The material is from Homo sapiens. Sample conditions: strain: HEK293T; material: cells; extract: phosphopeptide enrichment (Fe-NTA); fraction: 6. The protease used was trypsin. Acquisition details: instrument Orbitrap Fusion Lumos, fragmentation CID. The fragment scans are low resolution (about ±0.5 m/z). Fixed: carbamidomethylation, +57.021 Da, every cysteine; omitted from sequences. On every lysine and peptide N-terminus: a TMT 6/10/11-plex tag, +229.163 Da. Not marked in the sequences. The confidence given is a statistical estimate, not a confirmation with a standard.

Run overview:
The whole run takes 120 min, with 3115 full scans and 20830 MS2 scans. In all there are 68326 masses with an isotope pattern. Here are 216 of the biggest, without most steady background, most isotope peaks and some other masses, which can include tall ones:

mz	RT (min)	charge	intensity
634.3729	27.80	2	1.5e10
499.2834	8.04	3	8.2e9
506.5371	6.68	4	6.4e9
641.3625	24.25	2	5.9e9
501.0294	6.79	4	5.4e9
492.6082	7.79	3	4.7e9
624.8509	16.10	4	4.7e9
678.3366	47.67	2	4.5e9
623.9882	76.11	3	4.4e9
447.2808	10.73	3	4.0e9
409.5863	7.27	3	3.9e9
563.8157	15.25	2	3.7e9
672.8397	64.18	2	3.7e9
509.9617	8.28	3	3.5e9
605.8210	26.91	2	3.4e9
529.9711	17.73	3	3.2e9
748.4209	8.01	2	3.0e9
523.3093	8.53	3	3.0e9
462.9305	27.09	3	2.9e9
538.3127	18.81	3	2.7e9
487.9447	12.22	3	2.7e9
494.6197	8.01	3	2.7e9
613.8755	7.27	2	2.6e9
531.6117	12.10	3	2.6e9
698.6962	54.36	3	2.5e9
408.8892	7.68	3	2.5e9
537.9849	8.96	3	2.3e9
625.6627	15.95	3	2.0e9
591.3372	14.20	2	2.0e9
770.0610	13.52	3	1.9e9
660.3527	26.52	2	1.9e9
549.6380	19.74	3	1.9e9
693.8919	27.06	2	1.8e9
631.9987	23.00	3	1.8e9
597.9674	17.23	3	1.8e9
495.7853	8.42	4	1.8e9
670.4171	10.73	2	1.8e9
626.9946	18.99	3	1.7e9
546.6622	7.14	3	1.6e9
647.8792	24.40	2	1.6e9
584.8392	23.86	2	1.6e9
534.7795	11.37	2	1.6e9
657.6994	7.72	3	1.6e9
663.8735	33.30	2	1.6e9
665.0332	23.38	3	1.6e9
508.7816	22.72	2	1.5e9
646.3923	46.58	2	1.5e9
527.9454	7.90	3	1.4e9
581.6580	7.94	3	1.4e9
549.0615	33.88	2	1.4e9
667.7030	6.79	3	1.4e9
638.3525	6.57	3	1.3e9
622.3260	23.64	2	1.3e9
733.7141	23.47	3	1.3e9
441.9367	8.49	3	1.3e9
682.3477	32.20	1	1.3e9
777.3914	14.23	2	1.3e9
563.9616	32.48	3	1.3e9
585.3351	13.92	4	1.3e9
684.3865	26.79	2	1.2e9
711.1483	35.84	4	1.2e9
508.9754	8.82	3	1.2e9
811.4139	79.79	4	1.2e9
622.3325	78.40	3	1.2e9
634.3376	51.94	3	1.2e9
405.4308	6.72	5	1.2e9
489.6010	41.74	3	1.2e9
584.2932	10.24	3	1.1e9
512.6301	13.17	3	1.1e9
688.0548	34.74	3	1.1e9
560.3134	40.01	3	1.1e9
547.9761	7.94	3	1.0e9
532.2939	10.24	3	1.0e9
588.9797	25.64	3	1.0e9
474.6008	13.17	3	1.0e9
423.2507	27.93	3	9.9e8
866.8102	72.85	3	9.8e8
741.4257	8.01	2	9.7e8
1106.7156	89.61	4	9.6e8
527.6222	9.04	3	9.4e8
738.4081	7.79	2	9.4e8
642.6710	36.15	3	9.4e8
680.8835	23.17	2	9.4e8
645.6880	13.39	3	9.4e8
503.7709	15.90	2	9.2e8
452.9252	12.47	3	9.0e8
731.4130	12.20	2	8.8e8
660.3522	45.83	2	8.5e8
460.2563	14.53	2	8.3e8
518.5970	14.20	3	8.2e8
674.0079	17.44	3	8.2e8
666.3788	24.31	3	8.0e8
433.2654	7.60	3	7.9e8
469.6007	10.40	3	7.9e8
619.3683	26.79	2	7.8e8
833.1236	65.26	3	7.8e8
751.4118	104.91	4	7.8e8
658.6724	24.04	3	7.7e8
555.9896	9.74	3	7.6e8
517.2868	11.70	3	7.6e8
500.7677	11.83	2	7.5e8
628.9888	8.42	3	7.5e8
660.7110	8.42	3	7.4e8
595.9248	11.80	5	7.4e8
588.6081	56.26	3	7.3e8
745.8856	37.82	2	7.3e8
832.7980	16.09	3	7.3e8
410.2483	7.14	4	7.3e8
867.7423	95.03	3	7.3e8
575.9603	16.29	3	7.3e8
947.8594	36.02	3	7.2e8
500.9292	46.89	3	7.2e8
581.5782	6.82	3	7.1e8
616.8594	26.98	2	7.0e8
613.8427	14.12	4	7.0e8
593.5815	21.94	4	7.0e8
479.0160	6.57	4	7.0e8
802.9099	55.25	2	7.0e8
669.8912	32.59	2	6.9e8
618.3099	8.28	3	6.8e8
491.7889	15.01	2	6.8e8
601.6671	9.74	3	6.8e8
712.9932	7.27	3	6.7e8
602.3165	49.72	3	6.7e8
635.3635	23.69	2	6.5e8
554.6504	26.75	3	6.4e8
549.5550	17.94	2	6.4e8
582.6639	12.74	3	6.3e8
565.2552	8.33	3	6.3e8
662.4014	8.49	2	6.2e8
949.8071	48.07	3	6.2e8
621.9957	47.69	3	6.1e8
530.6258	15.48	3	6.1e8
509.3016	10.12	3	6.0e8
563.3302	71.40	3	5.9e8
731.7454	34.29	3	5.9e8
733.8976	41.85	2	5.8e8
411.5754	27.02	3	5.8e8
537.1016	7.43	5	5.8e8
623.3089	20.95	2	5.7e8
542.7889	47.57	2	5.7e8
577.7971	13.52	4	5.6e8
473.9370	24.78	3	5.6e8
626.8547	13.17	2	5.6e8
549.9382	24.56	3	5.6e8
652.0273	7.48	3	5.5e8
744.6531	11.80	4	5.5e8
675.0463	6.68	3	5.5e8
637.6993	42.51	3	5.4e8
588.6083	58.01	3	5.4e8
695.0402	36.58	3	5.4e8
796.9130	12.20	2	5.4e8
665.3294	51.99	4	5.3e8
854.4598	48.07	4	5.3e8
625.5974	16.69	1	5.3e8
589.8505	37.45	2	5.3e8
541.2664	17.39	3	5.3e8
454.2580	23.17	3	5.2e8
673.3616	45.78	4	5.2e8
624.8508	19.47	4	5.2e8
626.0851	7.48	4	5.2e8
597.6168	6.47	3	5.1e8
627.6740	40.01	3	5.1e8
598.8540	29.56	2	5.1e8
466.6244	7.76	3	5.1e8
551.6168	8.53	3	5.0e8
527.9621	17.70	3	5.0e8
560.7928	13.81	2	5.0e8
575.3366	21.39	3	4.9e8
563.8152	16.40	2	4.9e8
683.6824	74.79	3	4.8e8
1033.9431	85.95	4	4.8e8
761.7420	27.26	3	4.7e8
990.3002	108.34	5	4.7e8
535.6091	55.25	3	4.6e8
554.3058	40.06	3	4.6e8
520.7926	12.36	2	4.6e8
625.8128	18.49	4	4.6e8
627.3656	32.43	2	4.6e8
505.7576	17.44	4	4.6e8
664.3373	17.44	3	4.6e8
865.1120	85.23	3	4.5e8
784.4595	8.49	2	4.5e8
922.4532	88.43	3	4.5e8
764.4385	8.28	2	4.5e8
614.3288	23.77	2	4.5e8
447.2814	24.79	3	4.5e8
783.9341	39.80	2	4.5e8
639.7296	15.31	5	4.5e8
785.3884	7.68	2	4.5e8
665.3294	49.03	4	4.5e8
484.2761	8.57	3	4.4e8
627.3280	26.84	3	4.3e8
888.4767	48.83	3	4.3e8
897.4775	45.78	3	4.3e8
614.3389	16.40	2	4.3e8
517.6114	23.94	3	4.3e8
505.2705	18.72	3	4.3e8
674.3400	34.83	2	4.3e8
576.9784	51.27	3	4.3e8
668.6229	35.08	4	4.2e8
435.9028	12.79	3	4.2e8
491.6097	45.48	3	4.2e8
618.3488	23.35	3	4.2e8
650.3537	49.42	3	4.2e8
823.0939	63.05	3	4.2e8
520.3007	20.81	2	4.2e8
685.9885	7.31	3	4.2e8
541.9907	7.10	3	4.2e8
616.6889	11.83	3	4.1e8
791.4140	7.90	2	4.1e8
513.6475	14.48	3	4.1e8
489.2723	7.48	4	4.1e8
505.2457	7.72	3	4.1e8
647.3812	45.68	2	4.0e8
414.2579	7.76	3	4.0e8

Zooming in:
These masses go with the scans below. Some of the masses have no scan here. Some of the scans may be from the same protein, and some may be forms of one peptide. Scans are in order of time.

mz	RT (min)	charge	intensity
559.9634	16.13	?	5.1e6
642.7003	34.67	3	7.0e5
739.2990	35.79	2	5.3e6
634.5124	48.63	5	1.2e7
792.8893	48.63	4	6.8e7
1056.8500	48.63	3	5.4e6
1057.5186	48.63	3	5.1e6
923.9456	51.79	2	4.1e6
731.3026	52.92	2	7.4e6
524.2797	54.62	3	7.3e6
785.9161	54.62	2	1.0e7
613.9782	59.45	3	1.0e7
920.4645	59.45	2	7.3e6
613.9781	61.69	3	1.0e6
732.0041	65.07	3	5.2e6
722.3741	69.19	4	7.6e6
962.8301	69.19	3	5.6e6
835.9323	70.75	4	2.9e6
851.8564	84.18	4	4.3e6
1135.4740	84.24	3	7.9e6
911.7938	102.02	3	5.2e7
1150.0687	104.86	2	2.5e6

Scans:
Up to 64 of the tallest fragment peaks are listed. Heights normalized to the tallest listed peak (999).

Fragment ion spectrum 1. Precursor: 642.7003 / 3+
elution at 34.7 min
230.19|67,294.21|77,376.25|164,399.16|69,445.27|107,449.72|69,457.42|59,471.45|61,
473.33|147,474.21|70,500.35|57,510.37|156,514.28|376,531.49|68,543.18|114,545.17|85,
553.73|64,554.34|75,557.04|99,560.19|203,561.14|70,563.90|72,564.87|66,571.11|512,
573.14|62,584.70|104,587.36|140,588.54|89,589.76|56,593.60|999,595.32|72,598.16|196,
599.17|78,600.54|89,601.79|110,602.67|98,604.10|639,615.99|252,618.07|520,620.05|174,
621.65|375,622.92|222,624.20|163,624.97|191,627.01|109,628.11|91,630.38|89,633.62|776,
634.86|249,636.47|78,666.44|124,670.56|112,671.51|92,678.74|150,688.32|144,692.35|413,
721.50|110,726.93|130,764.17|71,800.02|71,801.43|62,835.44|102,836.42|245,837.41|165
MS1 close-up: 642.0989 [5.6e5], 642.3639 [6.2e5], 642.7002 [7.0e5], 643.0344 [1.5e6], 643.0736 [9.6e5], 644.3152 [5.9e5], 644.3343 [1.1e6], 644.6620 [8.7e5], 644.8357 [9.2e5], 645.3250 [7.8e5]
Leading candidate: KPITEIQDS[Phospho]K
Posterior probability: 0.99
Source protein: Nuclear valosin-containing protein-like (NVL, O15381)
Ion assignments:
294.21 → b1++
376.25 → y1
445.27 → y2-H3PO4
514.28 → b5++
543.18 → y2
560.19 → y3-H3PO4
561.14 → y3-H3PO4 isotope
571.11 → b6++
587.36 → b1
621.65 → y8++ or y9-H3PO4++
666.44 → b2-H2O
670.56 → y9++
688.32 → y4-H3PO4
692.35 → b8++
726.93 → b9-H3PO4++
801.43 → y5-H3PO4

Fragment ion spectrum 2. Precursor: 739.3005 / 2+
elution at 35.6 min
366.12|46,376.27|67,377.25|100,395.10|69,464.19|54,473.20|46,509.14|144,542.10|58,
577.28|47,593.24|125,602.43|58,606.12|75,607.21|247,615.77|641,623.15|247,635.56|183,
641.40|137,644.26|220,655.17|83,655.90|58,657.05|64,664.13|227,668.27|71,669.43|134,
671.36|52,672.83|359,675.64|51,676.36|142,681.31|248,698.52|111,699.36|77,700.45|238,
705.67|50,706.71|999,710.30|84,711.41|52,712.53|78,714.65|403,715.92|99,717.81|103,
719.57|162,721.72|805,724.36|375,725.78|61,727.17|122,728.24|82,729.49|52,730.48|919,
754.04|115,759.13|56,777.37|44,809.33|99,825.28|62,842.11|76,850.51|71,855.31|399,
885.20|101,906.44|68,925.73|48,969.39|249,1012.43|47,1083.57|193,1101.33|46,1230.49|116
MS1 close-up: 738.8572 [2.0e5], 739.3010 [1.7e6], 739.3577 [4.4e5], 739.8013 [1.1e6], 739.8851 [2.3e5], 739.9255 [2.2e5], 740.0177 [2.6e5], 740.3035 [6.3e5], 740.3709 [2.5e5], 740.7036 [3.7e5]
Leading candidate: FSEMMNNM[Oxidation]GGD
Posterior probability: 0.99
Source protein: Prostaglandin E synthase 3 (PTGES3, Q15185)
Ion assignments:
377.25 → b1
395.10 → y4
464.19 → b2
509.14 → y5
593.24 → b3
606.12 → y6-NH3
623.15 → y6
724.36 → b4
730.48 → p-H2O++
855.31 → b5
885.20 → y8
969.39 → b6
1083.57 → b7
1101.33 → y10
1230.49 → b8

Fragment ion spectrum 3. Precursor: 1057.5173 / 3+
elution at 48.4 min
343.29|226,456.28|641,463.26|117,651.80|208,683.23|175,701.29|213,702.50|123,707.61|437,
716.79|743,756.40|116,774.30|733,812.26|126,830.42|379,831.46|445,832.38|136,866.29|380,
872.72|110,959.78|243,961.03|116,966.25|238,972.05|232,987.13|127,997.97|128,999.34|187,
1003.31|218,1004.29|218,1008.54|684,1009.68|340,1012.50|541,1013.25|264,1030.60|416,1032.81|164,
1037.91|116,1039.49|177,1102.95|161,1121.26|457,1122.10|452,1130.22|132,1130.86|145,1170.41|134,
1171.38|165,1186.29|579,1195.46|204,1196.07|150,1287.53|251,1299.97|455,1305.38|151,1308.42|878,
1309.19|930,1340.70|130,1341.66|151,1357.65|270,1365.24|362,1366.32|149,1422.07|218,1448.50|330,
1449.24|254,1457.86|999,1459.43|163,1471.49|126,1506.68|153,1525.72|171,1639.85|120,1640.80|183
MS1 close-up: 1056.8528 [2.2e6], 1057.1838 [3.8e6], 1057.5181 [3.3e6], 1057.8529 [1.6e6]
Leading candidate: LLPEGEETLES[Phospho]DDEKDEHTSK as its M+2 isotope
Posterior probability: 0.95
Source protein: UPF0690 protein C1orf52 (C1orf52, Q8N6N3)
Ion assignments:
343.29 → b1
456.28 → b2
463.26 → y2
651.80 → y7++
701.29 → y4
812.26 → b12++ or y5-H2O
830.42 → y5
831.46 → y10++
987.13 → y13-H3PO4++
1121.26 → b16-H3PO4++
1170.41 → b16++
1308.42 → y18++ or y19-H3PO4++
1340.70 → b10
1639.85 → b13-H3PO4

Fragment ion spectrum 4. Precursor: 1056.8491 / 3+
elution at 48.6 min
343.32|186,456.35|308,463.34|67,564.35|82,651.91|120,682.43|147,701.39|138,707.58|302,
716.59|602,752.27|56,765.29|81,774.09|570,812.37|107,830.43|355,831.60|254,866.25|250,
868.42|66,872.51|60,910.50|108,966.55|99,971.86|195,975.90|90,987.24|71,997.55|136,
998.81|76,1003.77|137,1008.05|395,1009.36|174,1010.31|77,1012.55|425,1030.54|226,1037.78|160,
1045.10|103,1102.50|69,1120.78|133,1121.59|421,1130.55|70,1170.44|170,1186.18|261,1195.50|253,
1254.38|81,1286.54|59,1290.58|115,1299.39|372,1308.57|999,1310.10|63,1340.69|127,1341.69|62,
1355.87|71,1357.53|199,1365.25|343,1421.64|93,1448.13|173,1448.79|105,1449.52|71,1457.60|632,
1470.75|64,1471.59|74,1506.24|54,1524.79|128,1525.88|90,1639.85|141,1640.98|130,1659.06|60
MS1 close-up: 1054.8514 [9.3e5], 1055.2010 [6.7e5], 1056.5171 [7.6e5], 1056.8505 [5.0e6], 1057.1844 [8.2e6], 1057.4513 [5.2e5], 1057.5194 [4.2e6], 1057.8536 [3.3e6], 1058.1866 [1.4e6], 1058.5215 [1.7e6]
Leading candidate: LLPEGEETLES[Phospho]DDEKDEHTSK
Posterior probability: 0.95
Source protein: UPF0690 protein C1orf52 (C1orf52, Q8N6N3)
Ion assignments:
343.32 → b1
456.35 → b2
463.34 → y2
564.35 → y3
651.91 → y7++
682.43 → b4
701.39 → y4
716.59 → y8++
774.09 → y9++
812.37 → y5-H2O or b12++
830.43 → y5
866.25 → y11-H3PO4++
868.42 → b6
872.51 → y19-H3PO4+++
987.24 → y13-H3PO4++
997.55 → b7
1037.78 → y14-H3PO4++
1102.50 → y15-H3PO4++
1170.44 → b16++
1254.38 → b18-H3PO4++
1308.57 → y18++
1340.69 → b10
1341.69 → b10 isotope
1357.53 → y19++
1524.79 → b12-H3PO4
1525.88 → b12-H3PO4 isotope
1639.85 → b13-H3PO4
1640.98 → b13-H3PO4 isotope

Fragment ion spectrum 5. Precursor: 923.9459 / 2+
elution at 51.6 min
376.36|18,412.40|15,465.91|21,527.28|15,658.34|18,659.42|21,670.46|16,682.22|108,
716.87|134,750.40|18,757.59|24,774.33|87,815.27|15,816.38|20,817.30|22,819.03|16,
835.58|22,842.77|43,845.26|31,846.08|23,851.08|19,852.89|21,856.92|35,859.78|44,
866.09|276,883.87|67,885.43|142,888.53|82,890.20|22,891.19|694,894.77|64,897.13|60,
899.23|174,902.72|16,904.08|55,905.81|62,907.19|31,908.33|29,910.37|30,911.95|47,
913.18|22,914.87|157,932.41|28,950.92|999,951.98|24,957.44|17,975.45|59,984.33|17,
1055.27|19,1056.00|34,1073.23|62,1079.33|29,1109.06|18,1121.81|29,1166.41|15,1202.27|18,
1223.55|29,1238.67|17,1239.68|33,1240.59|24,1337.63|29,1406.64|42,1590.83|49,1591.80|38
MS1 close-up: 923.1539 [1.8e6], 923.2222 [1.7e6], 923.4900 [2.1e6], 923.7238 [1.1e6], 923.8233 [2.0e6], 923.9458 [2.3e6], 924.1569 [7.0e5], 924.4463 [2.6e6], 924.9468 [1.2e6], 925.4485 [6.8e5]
Leading candidate: LS[Phospho]NGSFSAPSLTNSR
Posterior probability: 0.98
Source protein: Serine/threonine-protein kinase D3 (PRKD3, O94806)
Ion assignments:
412.40 → b2-H3PO4
659.42 → y6-H2O
670.46 → b5-H3PO4
774.33 → y7
817.30 → b6-H3PO4
914.87 → p-H2O++
932.41 → y9
975.45 → b8-H3PO4
1223.55 → y12
1239.68 → b10-H2O
1337.63 → y13
1406.64 → y14-H3PO4

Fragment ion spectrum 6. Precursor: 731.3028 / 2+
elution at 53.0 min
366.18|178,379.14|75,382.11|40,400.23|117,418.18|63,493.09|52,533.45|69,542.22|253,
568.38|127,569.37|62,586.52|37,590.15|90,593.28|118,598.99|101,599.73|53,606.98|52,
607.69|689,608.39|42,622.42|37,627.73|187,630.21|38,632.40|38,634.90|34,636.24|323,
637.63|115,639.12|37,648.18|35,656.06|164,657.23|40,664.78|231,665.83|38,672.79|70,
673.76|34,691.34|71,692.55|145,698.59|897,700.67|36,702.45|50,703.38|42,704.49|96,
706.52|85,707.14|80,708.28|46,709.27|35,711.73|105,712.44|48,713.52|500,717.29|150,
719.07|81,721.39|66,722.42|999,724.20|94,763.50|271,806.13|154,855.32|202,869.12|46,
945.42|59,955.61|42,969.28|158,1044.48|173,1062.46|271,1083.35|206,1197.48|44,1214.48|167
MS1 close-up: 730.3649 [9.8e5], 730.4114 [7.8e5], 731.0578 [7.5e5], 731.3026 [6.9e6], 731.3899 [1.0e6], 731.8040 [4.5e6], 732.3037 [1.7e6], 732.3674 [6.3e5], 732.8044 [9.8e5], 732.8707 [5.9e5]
Against scan 2, this peptide measures about 16.00 Da lighter. The peaks in common include that scan's b3, b4, b5, b6 and b7. Shifted by that mass: scan 2's b8 to 1214.48, y4 to 379.14, y5 to 493.09, y8 to 869.12.
Leading candidate: FSEMMNNMGGD
Posterior probability: 0.99
Source protein: Prostaglandin E synthase 3 (PTGES3, Q15185)
Ion assignments:
379.14 → y4
493.09 → y5
590.15 → y6-NH3
593.28 → b3
722.42 → p-H2O++
724.20 → b4
855.32 → b5
869.12 → y8
969.28 → b6
1083.35 → b7
1197.48 → b8-NH3
1214.48 → b8

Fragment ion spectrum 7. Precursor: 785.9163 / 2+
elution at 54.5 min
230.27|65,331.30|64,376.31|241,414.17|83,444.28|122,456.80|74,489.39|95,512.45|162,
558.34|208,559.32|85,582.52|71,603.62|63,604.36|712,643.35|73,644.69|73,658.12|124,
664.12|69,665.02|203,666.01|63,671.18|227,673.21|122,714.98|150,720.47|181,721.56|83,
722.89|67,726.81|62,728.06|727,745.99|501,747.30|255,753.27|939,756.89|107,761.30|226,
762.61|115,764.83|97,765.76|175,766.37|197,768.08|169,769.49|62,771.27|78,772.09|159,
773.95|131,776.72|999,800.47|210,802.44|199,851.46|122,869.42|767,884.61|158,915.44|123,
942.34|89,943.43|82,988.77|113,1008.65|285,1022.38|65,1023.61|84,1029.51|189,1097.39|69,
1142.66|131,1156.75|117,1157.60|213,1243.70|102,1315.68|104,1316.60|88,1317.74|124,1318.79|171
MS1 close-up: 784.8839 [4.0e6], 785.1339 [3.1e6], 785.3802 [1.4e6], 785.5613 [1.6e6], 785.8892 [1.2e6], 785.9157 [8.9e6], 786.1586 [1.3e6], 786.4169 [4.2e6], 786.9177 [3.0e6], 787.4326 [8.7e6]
Leading candidate: TLNLES[Phospho]PMK
Posterior probability: 0.99
Source protein: SUMO-specific isopeptidase USPL1 (USPL1, Q5W0Q7)
Ion assignments:
331.30 → b1
376.31 → y1
444.28 → b2
489.39 → y2-H2O
558.34 → b3
559.32 → b3 isotope
604.36 → y3
643.35 → a4
771.27 → y4
776.72 → p-H2O++
800.47 → b5
802.44 → y5-H3PO4
869.42 → b6-H3PO4
915.44 → y6-H3PO4
1029.51 → y7-H3PO4
1142.66 → y8-H3PO4

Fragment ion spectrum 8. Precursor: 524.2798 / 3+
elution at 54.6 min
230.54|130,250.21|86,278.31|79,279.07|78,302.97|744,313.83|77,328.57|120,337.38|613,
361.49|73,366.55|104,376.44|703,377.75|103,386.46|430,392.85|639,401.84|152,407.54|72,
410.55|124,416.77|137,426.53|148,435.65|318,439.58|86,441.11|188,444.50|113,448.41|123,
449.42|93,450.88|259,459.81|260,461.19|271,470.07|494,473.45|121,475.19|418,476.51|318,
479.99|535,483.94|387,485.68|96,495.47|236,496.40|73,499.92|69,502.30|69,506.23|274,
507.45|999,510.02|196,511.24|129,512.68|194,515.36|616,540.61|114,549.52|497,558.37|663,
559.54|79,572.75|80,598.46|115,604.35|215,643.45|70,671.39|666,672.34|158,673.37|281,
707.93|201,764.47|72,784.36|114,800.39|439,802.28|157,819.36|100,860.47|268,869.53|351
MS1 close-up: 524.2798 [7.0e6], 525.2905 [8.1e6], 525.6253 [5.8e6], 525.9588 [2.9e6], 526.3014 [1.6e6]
The same neutral mass as scan 7, in a different charge state and at about the same time. The peaks in common include that scan's b2, b3, b5, y1 and y3.
Leading candidate: TLNLES[Phospho]PMK
Posterior probability: 0.99
Source protein: SUMO-specific isopeptidase USPL1 (USPL1, Q5W0Q7)
Ion assignments:
337.38 → y4-H3PO4++
376.44 → y1
386.46 → y4++
401.84 → y5-H3PO4++
444.50 → b2
450.88 → y5++
507.45 → y2 or y6++
515.36 → y7-H3PO4++
549.52 → b8-H3PO4++
558.37 → b3
559.54 → b3 isotope
598.46 → b8++
604.35 → y3
671.39 → b4
672.34 → b4 isotope
673.37 → y4-H3PO4
800.39 → b5
869.53 → b6-H3PO4

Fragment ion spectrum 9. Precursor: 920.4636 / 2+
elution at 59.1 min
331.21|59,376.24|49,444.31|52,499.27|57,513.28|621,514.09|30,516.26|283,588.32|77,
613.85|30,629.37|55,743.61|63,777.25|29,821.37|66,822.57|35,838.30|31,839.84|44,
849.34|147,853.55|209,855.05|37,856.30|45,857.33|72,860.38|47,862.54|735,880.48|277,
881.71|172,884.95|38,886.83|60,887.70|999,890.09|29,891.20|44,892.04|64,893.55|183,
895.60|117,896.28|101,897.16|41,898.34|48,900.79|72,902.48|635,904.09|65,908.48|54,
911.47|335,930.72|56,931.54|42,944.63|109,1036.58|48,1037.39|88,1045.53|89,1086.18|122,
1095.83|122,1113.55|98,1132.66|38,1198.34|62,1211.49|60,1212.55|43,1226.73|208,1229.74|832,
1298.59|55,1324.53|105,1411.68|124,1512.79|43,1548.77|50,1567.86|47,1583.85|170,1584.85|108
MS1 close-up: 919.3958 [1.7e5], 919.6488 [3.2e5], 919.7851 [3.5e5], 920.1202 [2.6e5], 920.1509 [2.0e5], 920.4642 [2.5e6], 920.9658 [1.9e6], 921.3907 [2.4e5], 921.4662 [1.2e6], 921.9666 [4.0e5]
Leading candidate: TIS[Phospho]PSTSNNIPLMR
Posterior probability: 0.99
Source protein: Serine/threonine-protein kinase D3 (PRKD3, O94806) (or a close relative)
Ion assignments:
331.21 → b1
444.31 → b2
499.27 → y4-NH3
513.28 → b3-H3PO4
514.09 → b3-H3PO4 isotope
516.26 → y4
629.37 → y5
743.61 → y6
777.25 → b5-H2O
857.33 → y7
896.28 → b6
897.16 → b6 isotope
911.47 → p-H2O++
944.63 → y8
1045.53 → y9
1113.55 → b9-H3PO4
1132.66 → y10
1211.49 → b9
1226.73 → b10-H3PO4
1229.74 → y11
1298.59 → y12-H3PO4
1324.53 → b10
1411.68 → y13-H3PO4
1567.86 → b13-H3PO4

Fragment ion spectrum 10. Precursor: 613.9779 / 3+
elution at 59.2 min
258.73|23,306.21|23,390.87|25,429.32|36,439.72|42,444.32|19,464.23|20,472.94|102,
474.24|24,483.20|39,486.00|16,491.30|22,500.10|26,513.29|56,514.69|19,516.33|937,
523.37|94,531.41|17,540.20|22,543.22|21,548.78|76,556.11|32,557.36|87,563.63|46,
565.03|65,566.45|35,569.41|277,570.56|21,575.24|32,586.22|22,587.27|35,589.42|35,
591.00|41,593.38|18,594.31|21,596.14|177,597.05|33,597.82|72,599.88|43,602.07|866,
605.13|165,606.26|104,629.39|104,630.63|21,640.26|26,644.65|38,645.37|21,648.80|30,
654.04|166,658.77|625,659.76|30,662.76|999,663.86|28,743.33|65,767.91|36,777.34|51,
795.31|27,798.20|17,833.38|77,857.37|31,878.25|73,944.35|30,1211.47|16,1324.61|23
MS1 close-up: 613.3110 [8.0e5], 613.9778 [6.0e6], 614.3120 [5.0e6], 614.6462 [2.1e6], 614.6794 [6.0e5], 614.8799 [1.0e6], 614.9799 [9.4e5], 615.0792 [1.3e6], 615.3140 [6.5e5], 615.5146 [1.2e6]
Same neutral mass as scan 9, at another charge and at about the same time. Recurring here: scan 9's b2, b9, b10, y4, y5, y6 and y7.
Leading candidate: TIS[Phospho]PSTSNNIPLMR
Posterior probability: 0.90
Runners-up: T[Phospho]ISPSTSNNIPLMR (0.05)
The fragments leave the site open.
Source protein: Serine/threonine-protein kinase D3 (PRKD3, O94806) (or a close relative)
Ion assignments, taking the likeliest candidate:
258.73 → y4++
306.21 → y2
429.32 → y7++
444.32 → b2
472.94 → y8++
513.29 → b3-H3PO4
516.33 → y4
523.37 → y9++
557.36 → b9-H3PO4++
629.39 → y5
654.04 → b10-H2O++
662.76 → b10++
743.33 → y6
767.91 → b12++
777.34 → b5-H2O
795.31 → b5
833.38 → b13++
857.37 → y7
1211.47 → b9
1324.61 → b10

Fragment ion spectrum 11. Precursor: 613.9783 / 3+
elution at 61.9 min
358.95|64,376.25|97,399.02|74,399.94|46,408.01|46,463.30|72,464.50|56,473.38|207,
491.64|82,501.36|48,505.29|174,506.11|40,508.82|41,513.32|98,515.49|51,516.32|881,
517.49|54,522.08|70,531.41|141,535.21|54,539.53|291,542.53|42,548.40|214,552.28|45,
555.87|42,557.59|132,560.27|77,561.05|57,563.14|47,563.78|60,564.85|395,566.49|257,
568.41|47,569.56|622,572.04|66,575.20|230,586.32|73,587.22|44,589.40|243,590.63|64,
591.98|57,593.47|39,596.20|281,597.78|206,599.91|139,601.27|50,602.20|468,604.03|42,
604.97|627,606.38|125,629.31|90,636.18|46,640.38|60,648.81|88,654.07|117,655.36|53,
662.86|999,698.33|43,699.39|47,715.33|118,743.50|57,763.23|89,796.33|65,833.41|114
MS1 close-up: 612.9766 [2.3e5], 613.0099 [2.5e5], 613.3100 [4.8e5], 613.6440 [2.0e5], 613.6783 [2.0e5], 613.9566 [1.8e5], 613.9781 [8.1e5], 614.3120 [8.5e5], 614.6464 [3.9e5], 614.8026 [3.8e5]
Leading candidate: TISPST[Phospho]SNNIPLMR
Posterior probability: 0.35
Runners-up: TISPSTS[Phospho]NNIPLMR (0.25); TIS[Phospho]PSTSNNIPLMR (0.25); TISPS[Phospho]TSNNIPLMR (0.10)
The fragments leave the site open.
Source protein: Serine/threonine-protein kinase D3 (PRKD3, O94806) (or a close relative)
Ion assignments, taking the likeliest candidate:
513.32 → b3-H2O
516.32 → y4
517.49 → y4 isotope
531.41 → b3
557.59 → b9-H3PO4++ or y10-H3PO4++
606.38 → b9++ or y11-H3PO4++
629.31 → y5
662.86 → b10++
715.33 → b5
743.50 → y6
833.41 → b13++

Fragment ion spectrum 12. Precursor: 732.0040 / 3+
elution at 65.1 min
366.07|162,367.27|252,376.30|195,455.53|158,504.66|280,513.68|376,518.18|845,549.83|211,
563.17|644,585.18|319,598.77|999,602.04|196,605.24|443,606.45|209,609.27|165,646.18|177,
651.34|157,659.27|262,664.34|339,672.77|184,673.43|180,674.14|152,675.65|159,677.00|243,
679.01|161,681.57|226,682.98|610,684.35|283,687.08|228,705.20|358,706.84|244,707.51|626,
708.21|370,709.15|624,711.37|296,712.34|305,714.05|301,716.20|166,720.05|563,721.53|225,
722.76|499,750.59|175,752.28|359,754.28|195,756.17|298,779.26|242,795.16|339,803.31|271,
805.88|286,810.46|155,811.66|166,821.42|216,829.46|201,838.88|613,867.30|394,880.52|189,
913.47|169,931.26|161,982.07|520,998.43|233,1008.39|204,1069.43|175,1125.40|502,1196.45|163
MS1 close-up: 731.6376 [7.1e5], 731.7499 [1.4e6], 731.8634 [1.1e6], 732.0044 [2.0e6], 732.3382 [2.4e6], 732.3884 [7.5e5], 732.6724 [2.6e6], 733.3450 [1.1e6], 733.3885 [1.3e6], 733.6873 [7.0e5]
Leading candidate: SVS[Phospho]ENSLVAMDFSGQTGR
Posterior probability: 0.60
Runners-up: S[Phospho]VSENSLVAMDFSGQTGR (0.25); SVSENS[Phospho]LVAMDFSGQTGR (0.10)
The fragments leave the site open.
Source protein: Growth factor receptor-bound protein 10 (GRB10, Q13322)
Ion assignments, taking the likeliest candidate:
518.18 → y5
549.83 → b9-H3PO4++
585.18 → y11++
598.77 → b9++
605.24 → y6
664.34 → b10++
672.77 → b11-H3PO4++
712.34 → b4
752.28 → y7
795.16 → b12++
838.88 → b13++
867.30 → y8
931.26 → b15++
982.07 → b16++
998.43 → y9 or a7
1008.39 → b7-H2O
1069.43 → y10
1125.40 → b8
1196.45 → b9

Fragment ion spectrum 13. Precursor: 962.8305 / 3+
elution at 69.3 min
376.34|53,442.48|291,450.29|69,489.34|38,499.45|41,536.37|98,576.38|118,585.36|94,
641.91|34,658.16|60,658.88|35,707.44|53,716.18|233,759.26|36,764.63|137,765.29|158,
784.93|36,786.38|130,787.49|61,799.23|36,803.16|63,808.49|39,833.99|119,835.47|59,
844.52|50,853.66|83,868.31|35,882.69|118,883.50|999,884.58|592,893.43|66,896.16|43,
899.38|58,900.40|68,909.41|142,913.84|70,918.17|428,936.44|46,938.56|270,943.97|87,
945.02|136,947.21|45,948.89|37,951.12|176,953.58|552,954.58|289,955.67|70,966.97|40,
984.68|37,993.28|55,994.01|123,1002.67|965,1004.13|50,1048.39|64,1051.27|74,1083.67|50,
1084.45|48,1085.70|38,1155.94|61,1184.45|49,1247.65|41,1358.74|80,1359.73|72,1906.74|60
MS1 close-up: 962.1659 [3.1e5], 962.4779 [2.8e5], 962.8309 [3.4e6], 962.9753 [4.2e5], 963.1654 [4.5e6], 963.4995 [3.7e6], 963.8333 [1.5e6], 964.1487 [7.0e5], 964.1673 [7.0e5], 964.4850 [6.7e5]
Leading candidate: KAGS[Phospho]DGDIMDSSTEAPPISIK
Posterior probability: 0.99
Source protein: Capping protein, Arp2/3 and myosin-I linker protein 2 (CARMIL2, Q6F5E8)
Ion assignments:
376.34 → y1
442.48 → y6++
450.29 → b5-H3PO4++
489.34 → y2
499.45 → b5++
536.37 → b7-H3PO4++
576.38 → y3
585.36 → b7++
641.91 → b8++
707.44 → b9++
716.18 → b10-H3PO4++
759.26 → b11-H3PO4++
765.29 → b10++
786.38 → y5
787.49 → y5 isotope
808.49 → b11++
853.66 → b13-H3PO4++
883.50 → y6
884.58 → y6 isotope
893.43 → b13-H2O++
918.17 → b14-H3PO4++
953.58 → b15-H3PO4++
954.58 → y7
955.67 → y7 isotope
966.97 → b14++
1002.67 → b15++
1083.67 → y8
1155.94 → b18++
1358.74 → y11
1359.73 → y11 isotope

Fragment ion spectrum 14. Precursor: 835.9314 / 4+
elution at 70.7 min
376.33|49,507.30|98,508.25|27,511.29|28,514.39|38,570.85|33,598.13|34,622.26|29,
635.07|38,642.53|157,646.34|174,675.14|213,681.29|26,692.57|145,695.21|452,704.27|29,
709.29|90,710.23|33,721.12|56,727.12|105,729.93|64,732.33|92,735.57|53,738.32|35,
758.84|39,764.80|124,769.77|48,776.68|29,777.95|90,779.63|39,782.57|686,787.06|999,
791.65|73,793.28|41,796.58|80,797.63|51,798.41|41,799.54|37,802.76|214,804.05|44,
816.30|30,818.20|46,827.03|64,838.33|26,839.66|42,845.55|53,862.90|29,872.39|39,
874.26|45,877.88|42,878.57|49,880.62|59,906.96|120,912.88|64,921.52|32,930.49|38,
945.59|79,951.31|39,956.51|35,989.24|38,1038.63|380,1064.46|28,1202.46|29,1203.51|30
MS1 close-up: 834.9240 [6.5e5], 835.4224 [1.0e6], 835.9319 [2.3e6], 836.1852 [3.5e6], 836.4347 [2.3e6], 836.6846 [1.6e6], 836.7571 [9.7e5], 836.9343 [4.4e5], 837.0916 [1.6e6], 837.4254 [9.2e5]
Leading candidate: KPITEIQDSKDS[Phospho]S[Phospho]LLESDMK
Posterior probability: 0.35
Runners-up: KPITEIQDS[Phospho]KDS[Phospho]SLLESDMK (0.30); KPITEIQDS[Phospho]KDSS[Phospho]LLESDMK (0.25)
The fragments leave the site open.
Source protein: Nuclear valosin-containing protein-like (NVL, O15381)
Ion assignments, taking the likeliest candidate:
376.33 → y1
507.30 → y2
508.25 → y2 isotope
622.26 → y3
692.57 → b8++
709.29 → y4
710.23 → y4 isotope
727.12 → b9-H2O++ or b13-H3PO4+++
764.80 → b14-H3PO4+++
779.63 → b3-H2O
782.57 → y16-H3PO4+++
802.76 → b15-H3PO4+++
838.33 → y5
930.49 → y12-H3PO4++
1064.46 → y7

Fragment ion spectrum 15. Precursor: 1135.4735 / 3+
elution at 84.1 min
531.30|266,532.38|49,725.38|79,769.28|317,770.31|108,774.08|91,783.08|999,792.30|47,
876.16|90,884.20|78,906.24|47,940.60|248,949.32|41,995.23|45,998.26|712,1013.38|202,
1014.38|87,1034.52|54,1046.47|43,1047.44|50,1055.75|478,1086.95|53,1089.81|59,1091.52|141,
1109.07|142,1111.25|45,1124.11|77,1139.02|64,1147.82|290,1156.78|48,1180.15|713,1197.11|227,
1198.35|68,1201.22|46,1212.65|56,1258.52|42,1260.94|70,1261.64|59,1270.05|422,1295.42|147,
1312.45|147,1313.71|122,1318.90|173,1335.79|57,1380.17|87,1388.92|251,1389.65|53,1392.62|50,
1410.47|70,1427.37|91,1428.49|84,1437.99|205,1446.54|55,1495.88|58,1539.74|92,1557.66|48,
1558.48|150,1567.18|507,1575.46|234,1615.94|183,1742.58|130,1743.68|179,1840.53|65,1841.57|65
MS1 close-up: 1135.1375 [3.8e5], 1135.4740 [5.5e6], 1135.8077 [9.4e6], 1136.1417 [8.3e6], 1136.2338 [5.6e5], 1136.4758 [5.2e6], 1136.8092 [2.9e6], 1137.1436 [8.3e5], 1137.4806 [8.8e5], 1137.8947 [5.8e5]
Leading candidate: SVDFNNWKDWEDDS[Phospho]DEDMSNFDR
Posterior probability: 0.99
Source protein: Prostaglandin E synthase 3 (PTGES3, Q15185)
Ion assignments:
531.30 → b3
532.38 → b3 isotope
725.38 → b8++
769.28 → y6
770.31 → y6 isotope
783.08 → b9++
792.30 → b5
876.16 → b10++
884.20 → y7
940.60 → b11++
998.26 → b12++
1013.38 → y8
1014.38 → y8 isotope
1046.47 → b13-H2O++
1055.75 → b13++
1089.81 → b14-H3PO4++
1139.02 → b14++
1147.82 → b15-H3PO4++ or y16-H2O++
1201.22 → y17-H3PO4++
1260.94 → b16++
1270.05 → b17-H3PO4++
1295.42 → y10
1312.45 → y11-H3PO4
1318.90 → b17++
1388.92 → y20-H3PO4++
1410.47 → y11
1427.37 → y12-H3PO4 or b19++
1437.99 → y20++
1495.88 → y22-H3PO4++
1558.48 → b21++
1615.94 → b22++
1742.58 → y14-H3PO4
1840.53 → y14
1841.57 → y14 isotope

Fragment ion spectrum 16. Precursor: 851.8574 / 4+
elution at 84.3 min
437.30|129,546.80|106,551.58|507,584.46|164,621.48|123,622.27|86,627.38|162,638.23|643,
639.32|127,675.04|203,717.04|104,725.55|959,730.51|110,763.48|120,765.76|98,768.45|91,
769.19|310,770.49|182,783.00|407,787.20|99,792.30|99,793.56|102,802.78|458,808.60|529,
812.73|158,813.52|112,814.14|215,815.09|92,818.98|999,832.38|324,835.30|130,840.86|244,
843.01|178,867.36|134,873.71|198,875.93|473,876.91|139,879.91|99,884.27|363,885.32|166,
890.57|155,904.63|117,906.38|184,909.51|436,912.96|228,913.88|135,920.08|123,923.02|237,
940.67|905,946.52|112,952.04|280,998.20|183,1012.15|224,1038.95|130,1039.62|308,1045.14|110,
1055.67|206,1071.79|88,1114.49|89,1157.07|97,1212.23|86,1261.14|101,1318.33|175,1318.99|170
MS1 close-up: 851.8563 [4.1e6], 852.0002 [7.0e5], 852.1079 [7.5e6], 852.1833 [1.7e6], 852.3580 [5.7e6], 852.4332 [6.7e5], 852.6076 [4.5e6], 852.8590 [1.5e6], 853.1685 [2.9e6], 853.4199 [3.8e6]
Same neutral mass as scan 15, in a different charge state and at about the same time. Recurring here: scan 15's b10++, b11++, b12++, b13++, b16++, b17++, y6 and y7.
Leading candidate: SVDFNNWKDWEDDS[Phospho]DEDMSNFDR
Posterior probability: 0.99
Source protein: Prostaglandin E synthase 3 (PTGES3, Q15185)
Ion assignments:
437.30 → y3
638.23 → y5
639.32 → y5 isotope
725.55 → b8++
763.48 → y12++
769.19 → y6
783.00 → b9++
792.30 → b5
875.93 → b10++
884.27 → y7
885.32 → y7 isotope
906.38 → b6
940.67 → b11++
998.20 → b12++
1055.67 → b13++
1157.07 → y16++
1212.23 → b16-H3PO4++
1261.14 → b16++
1318.99 → b17++

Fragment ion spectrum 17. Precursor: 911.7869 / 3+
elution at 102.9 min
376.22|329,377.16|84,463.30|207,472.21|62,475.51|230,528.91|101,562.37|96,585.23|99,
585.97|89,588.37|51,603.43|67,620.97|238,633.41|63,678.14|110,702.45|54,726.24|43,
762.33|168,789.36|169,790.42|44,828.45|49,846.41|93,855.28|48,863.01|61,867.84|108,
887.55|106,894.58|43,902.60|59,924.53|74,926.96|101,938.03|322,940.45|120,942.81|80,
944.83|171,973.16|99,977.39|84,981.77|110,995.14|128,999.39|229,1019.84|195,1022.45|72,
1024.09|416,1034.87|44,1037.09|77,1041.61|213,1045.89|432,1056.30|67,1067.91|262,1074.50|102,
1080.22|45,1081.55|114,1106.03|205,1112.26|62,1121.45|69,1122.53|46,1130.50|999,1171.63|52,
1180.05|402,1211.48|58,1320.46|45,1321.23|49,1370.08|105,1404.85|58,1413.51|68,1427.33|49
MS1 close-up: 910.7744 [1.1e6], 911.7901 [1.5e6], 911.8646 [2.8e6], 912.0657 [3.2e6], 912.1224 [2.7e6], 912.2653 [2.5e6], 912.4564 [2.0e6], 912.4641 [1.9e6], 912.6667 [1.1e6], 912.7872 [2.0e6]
Leading candidate: FIIGSVS[Phospho]EDNSEDEISNLVK
Posterior probability: 0.40
Runners-up: FIIGSVSEDNS[Phospho]EDEISNLVK (0.35); FIIGS[Phospho]VSEDNSEDEISNLVK (0.20)
The fragments leave the site open.
Source protein: Acetyl-CoA carboxylase 1 (ACACA, Q13085)
Ion assignments, taking the likeliest candidate:
376.22 → y1
472.21 → b2-H2O
475.51 → y2
585.23 → b3-H2O
588.37 → y3
603.43 → b3
702.45 → y4
789.36 → y5
790.42 → y5 isotope
828.45 → b6-H2O
846.41 → b6
867.84 → b14-H3PO4++
902.60 → y6
944.83 → y14++ or y15-H3PO4++
973.16 → b15++
1130.50 → b18++ or b19-H3PO4++
1180.05 → b19++

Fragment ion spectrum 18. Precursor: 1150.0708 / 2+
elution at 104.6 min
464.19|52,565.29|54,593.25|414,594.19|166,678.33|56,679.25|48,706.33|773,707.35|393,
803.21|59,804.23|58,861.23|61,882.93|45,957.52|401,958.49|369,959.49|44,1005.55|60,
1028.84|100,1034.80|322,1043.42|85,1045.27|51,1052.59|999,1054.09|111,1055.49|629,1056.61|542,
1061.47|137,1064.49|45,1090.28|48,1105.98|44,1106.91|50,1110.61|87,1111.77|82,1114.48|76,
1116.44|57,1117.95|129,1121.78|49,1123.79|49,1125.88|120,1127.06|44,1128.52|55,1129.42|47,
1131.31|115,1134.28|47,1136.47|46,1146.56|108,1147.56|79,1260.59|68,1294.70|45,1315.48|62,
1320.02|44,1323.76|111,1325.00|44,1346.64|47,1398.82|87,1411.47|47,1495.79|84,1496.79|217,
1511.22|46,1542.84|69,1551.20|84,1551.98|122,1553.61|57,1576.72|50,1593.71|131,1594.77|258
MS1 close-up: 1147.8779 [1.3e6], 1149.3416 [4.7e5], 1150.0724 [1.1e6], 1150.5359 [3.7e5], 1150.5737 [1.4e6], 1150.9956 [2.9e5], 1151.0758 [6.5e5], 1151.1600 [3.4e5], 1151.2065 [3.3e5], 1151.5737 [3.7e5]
Leading candidate: SFELPPYT[Phospho]PPPILS[Phospho]PVR
Posterior probability: 0.99
Source protein: Mitotic deacetylase-associated SANT domain protein (MIDEAS, Q6PJG2)
Ion assignments:
464.19 → b2
565.29 → a3
593.25 → b3
594.19 → b3 isotope
678.33 → a4
706.33 → b4
707.35 → b4 isotope
957.52 → y9-H3PO4
958.49 → y8
959.49 → y8 isotope
1055.49 → y9
1146.56 → b8-H3PO4
1147.56 → b8-H3PO4 isotope
1398.82 → y12-H3PO4
1495.79 → y13-H3PO4
1496.79 → y12
1576.72 → y13-NH3
1593.71 → y13

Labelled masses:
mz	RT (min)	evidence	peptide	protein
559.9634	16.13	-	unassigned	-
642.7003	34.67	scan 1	KPITEIQDS[Phospho]K	NVL
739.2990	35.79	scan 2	FSEMMNNM[Oxidation]GGD	PTGES3
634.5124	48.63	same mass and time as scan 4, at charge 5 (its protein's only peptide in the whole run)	LLPEGEETLES[Phospho]DDEKDEHTSK	C1orf52 (rests on one peptide)
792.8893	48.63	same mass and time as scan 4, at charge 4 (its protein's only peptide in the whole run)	LLPEGEETLES[Phospho]DDEKDEHTSK	C1orf52 (rests on one peptide)
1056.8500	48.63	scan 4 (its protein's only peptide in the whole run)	LLPEGEETLES[Phospho]DDEKDEHTSK	C1orf52 (rests on one peptide)
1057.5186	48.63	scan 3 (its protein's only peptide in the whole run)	LLPEGEETLES[Phospho]DDEKDEHTSK as its M+2 isotope	C1orf52 (rests on one peptide)
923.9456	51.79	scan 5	LS[Phospho]NGSFSAPSLTNSR	PRKD3
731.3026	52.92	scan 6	FSEMMNNMGGD	PTGES3
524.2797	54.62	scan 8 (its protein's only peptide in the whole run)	TLNLES[Phospho]PMK	USPL1 (rests on one peptide)
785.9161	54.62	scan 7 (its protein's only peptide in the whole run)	TLNLES[Phospho]PMK	USPL1 (rests on one peptide)
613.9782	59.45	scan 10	TIS[Phospho]PSTSNNIPLMR (site uncertain)	PRKD3 (or a close relative)
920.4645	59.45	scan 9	TIS[Phospho]PSTSNNIPLMR	PRKD3 (or a close relative)
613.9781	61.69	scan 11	TISPST[Phospho]SNNIPLMR (site uncertain)	PRKD3 (or a close relative)
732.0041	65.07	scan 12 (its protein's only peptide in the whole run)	SVS[Phospho]ENSLVAMDFSGQTGR (site uncertain)	GRB10 (rests on one peptide)
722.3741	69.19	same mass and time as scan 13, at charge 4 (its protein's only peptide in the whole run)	KAGS[Phospho]DGDIMDSSTEAPPISIK	CARMIL2 (rests on one peptide)
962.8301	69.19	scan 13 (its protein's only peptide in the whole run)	KAGS[Phospho]DGDIMDSSTEAPPISIK	CARMIL2 (rests on one peptide)
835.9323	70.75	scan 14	KPITEIQDSKDS[Phospho]S[Phospho]LLESDMK (site uncertain)	NVL
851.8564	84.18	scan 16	SVDFNNWKDWEDDS[Phospho]DEDMSNFDR	PTGES3
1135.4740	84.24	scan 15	SVDFNNWKDWEDDS[Phospho]DEDMSNFDR	PTGES3
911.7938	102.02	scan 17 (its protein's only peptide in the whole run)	FIIGSVS[Phospho]EDNSEDEISNLVK (site uncertain)	ACACA (rests on one peptide)
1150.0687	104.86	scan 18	SFELPPYT[Phospho]PPPILS[Phospho]PVR	MIDEAS

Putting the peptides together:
- Scans 1 and 14: 2 peptides of Nuclear valosin-containing protein-like (NVL, O15381). These scans cover residues 199-218 of its 856 residues.
- Scans 2, 6, 15 and 16: 2 peptides of Prostaglandin E synthase 3 (PTGES3, Q15185). These scans cover residues 100-133 of its 160 residues.
- Scans 5, 9, 10 and 11: 2 peptides of Serine/threonine-protein kinase D3 (PRKD3, O94806). These scans cover residues 40-54 and 389-402 of its 890 residues. 1 of the peptides could also come from a close relative.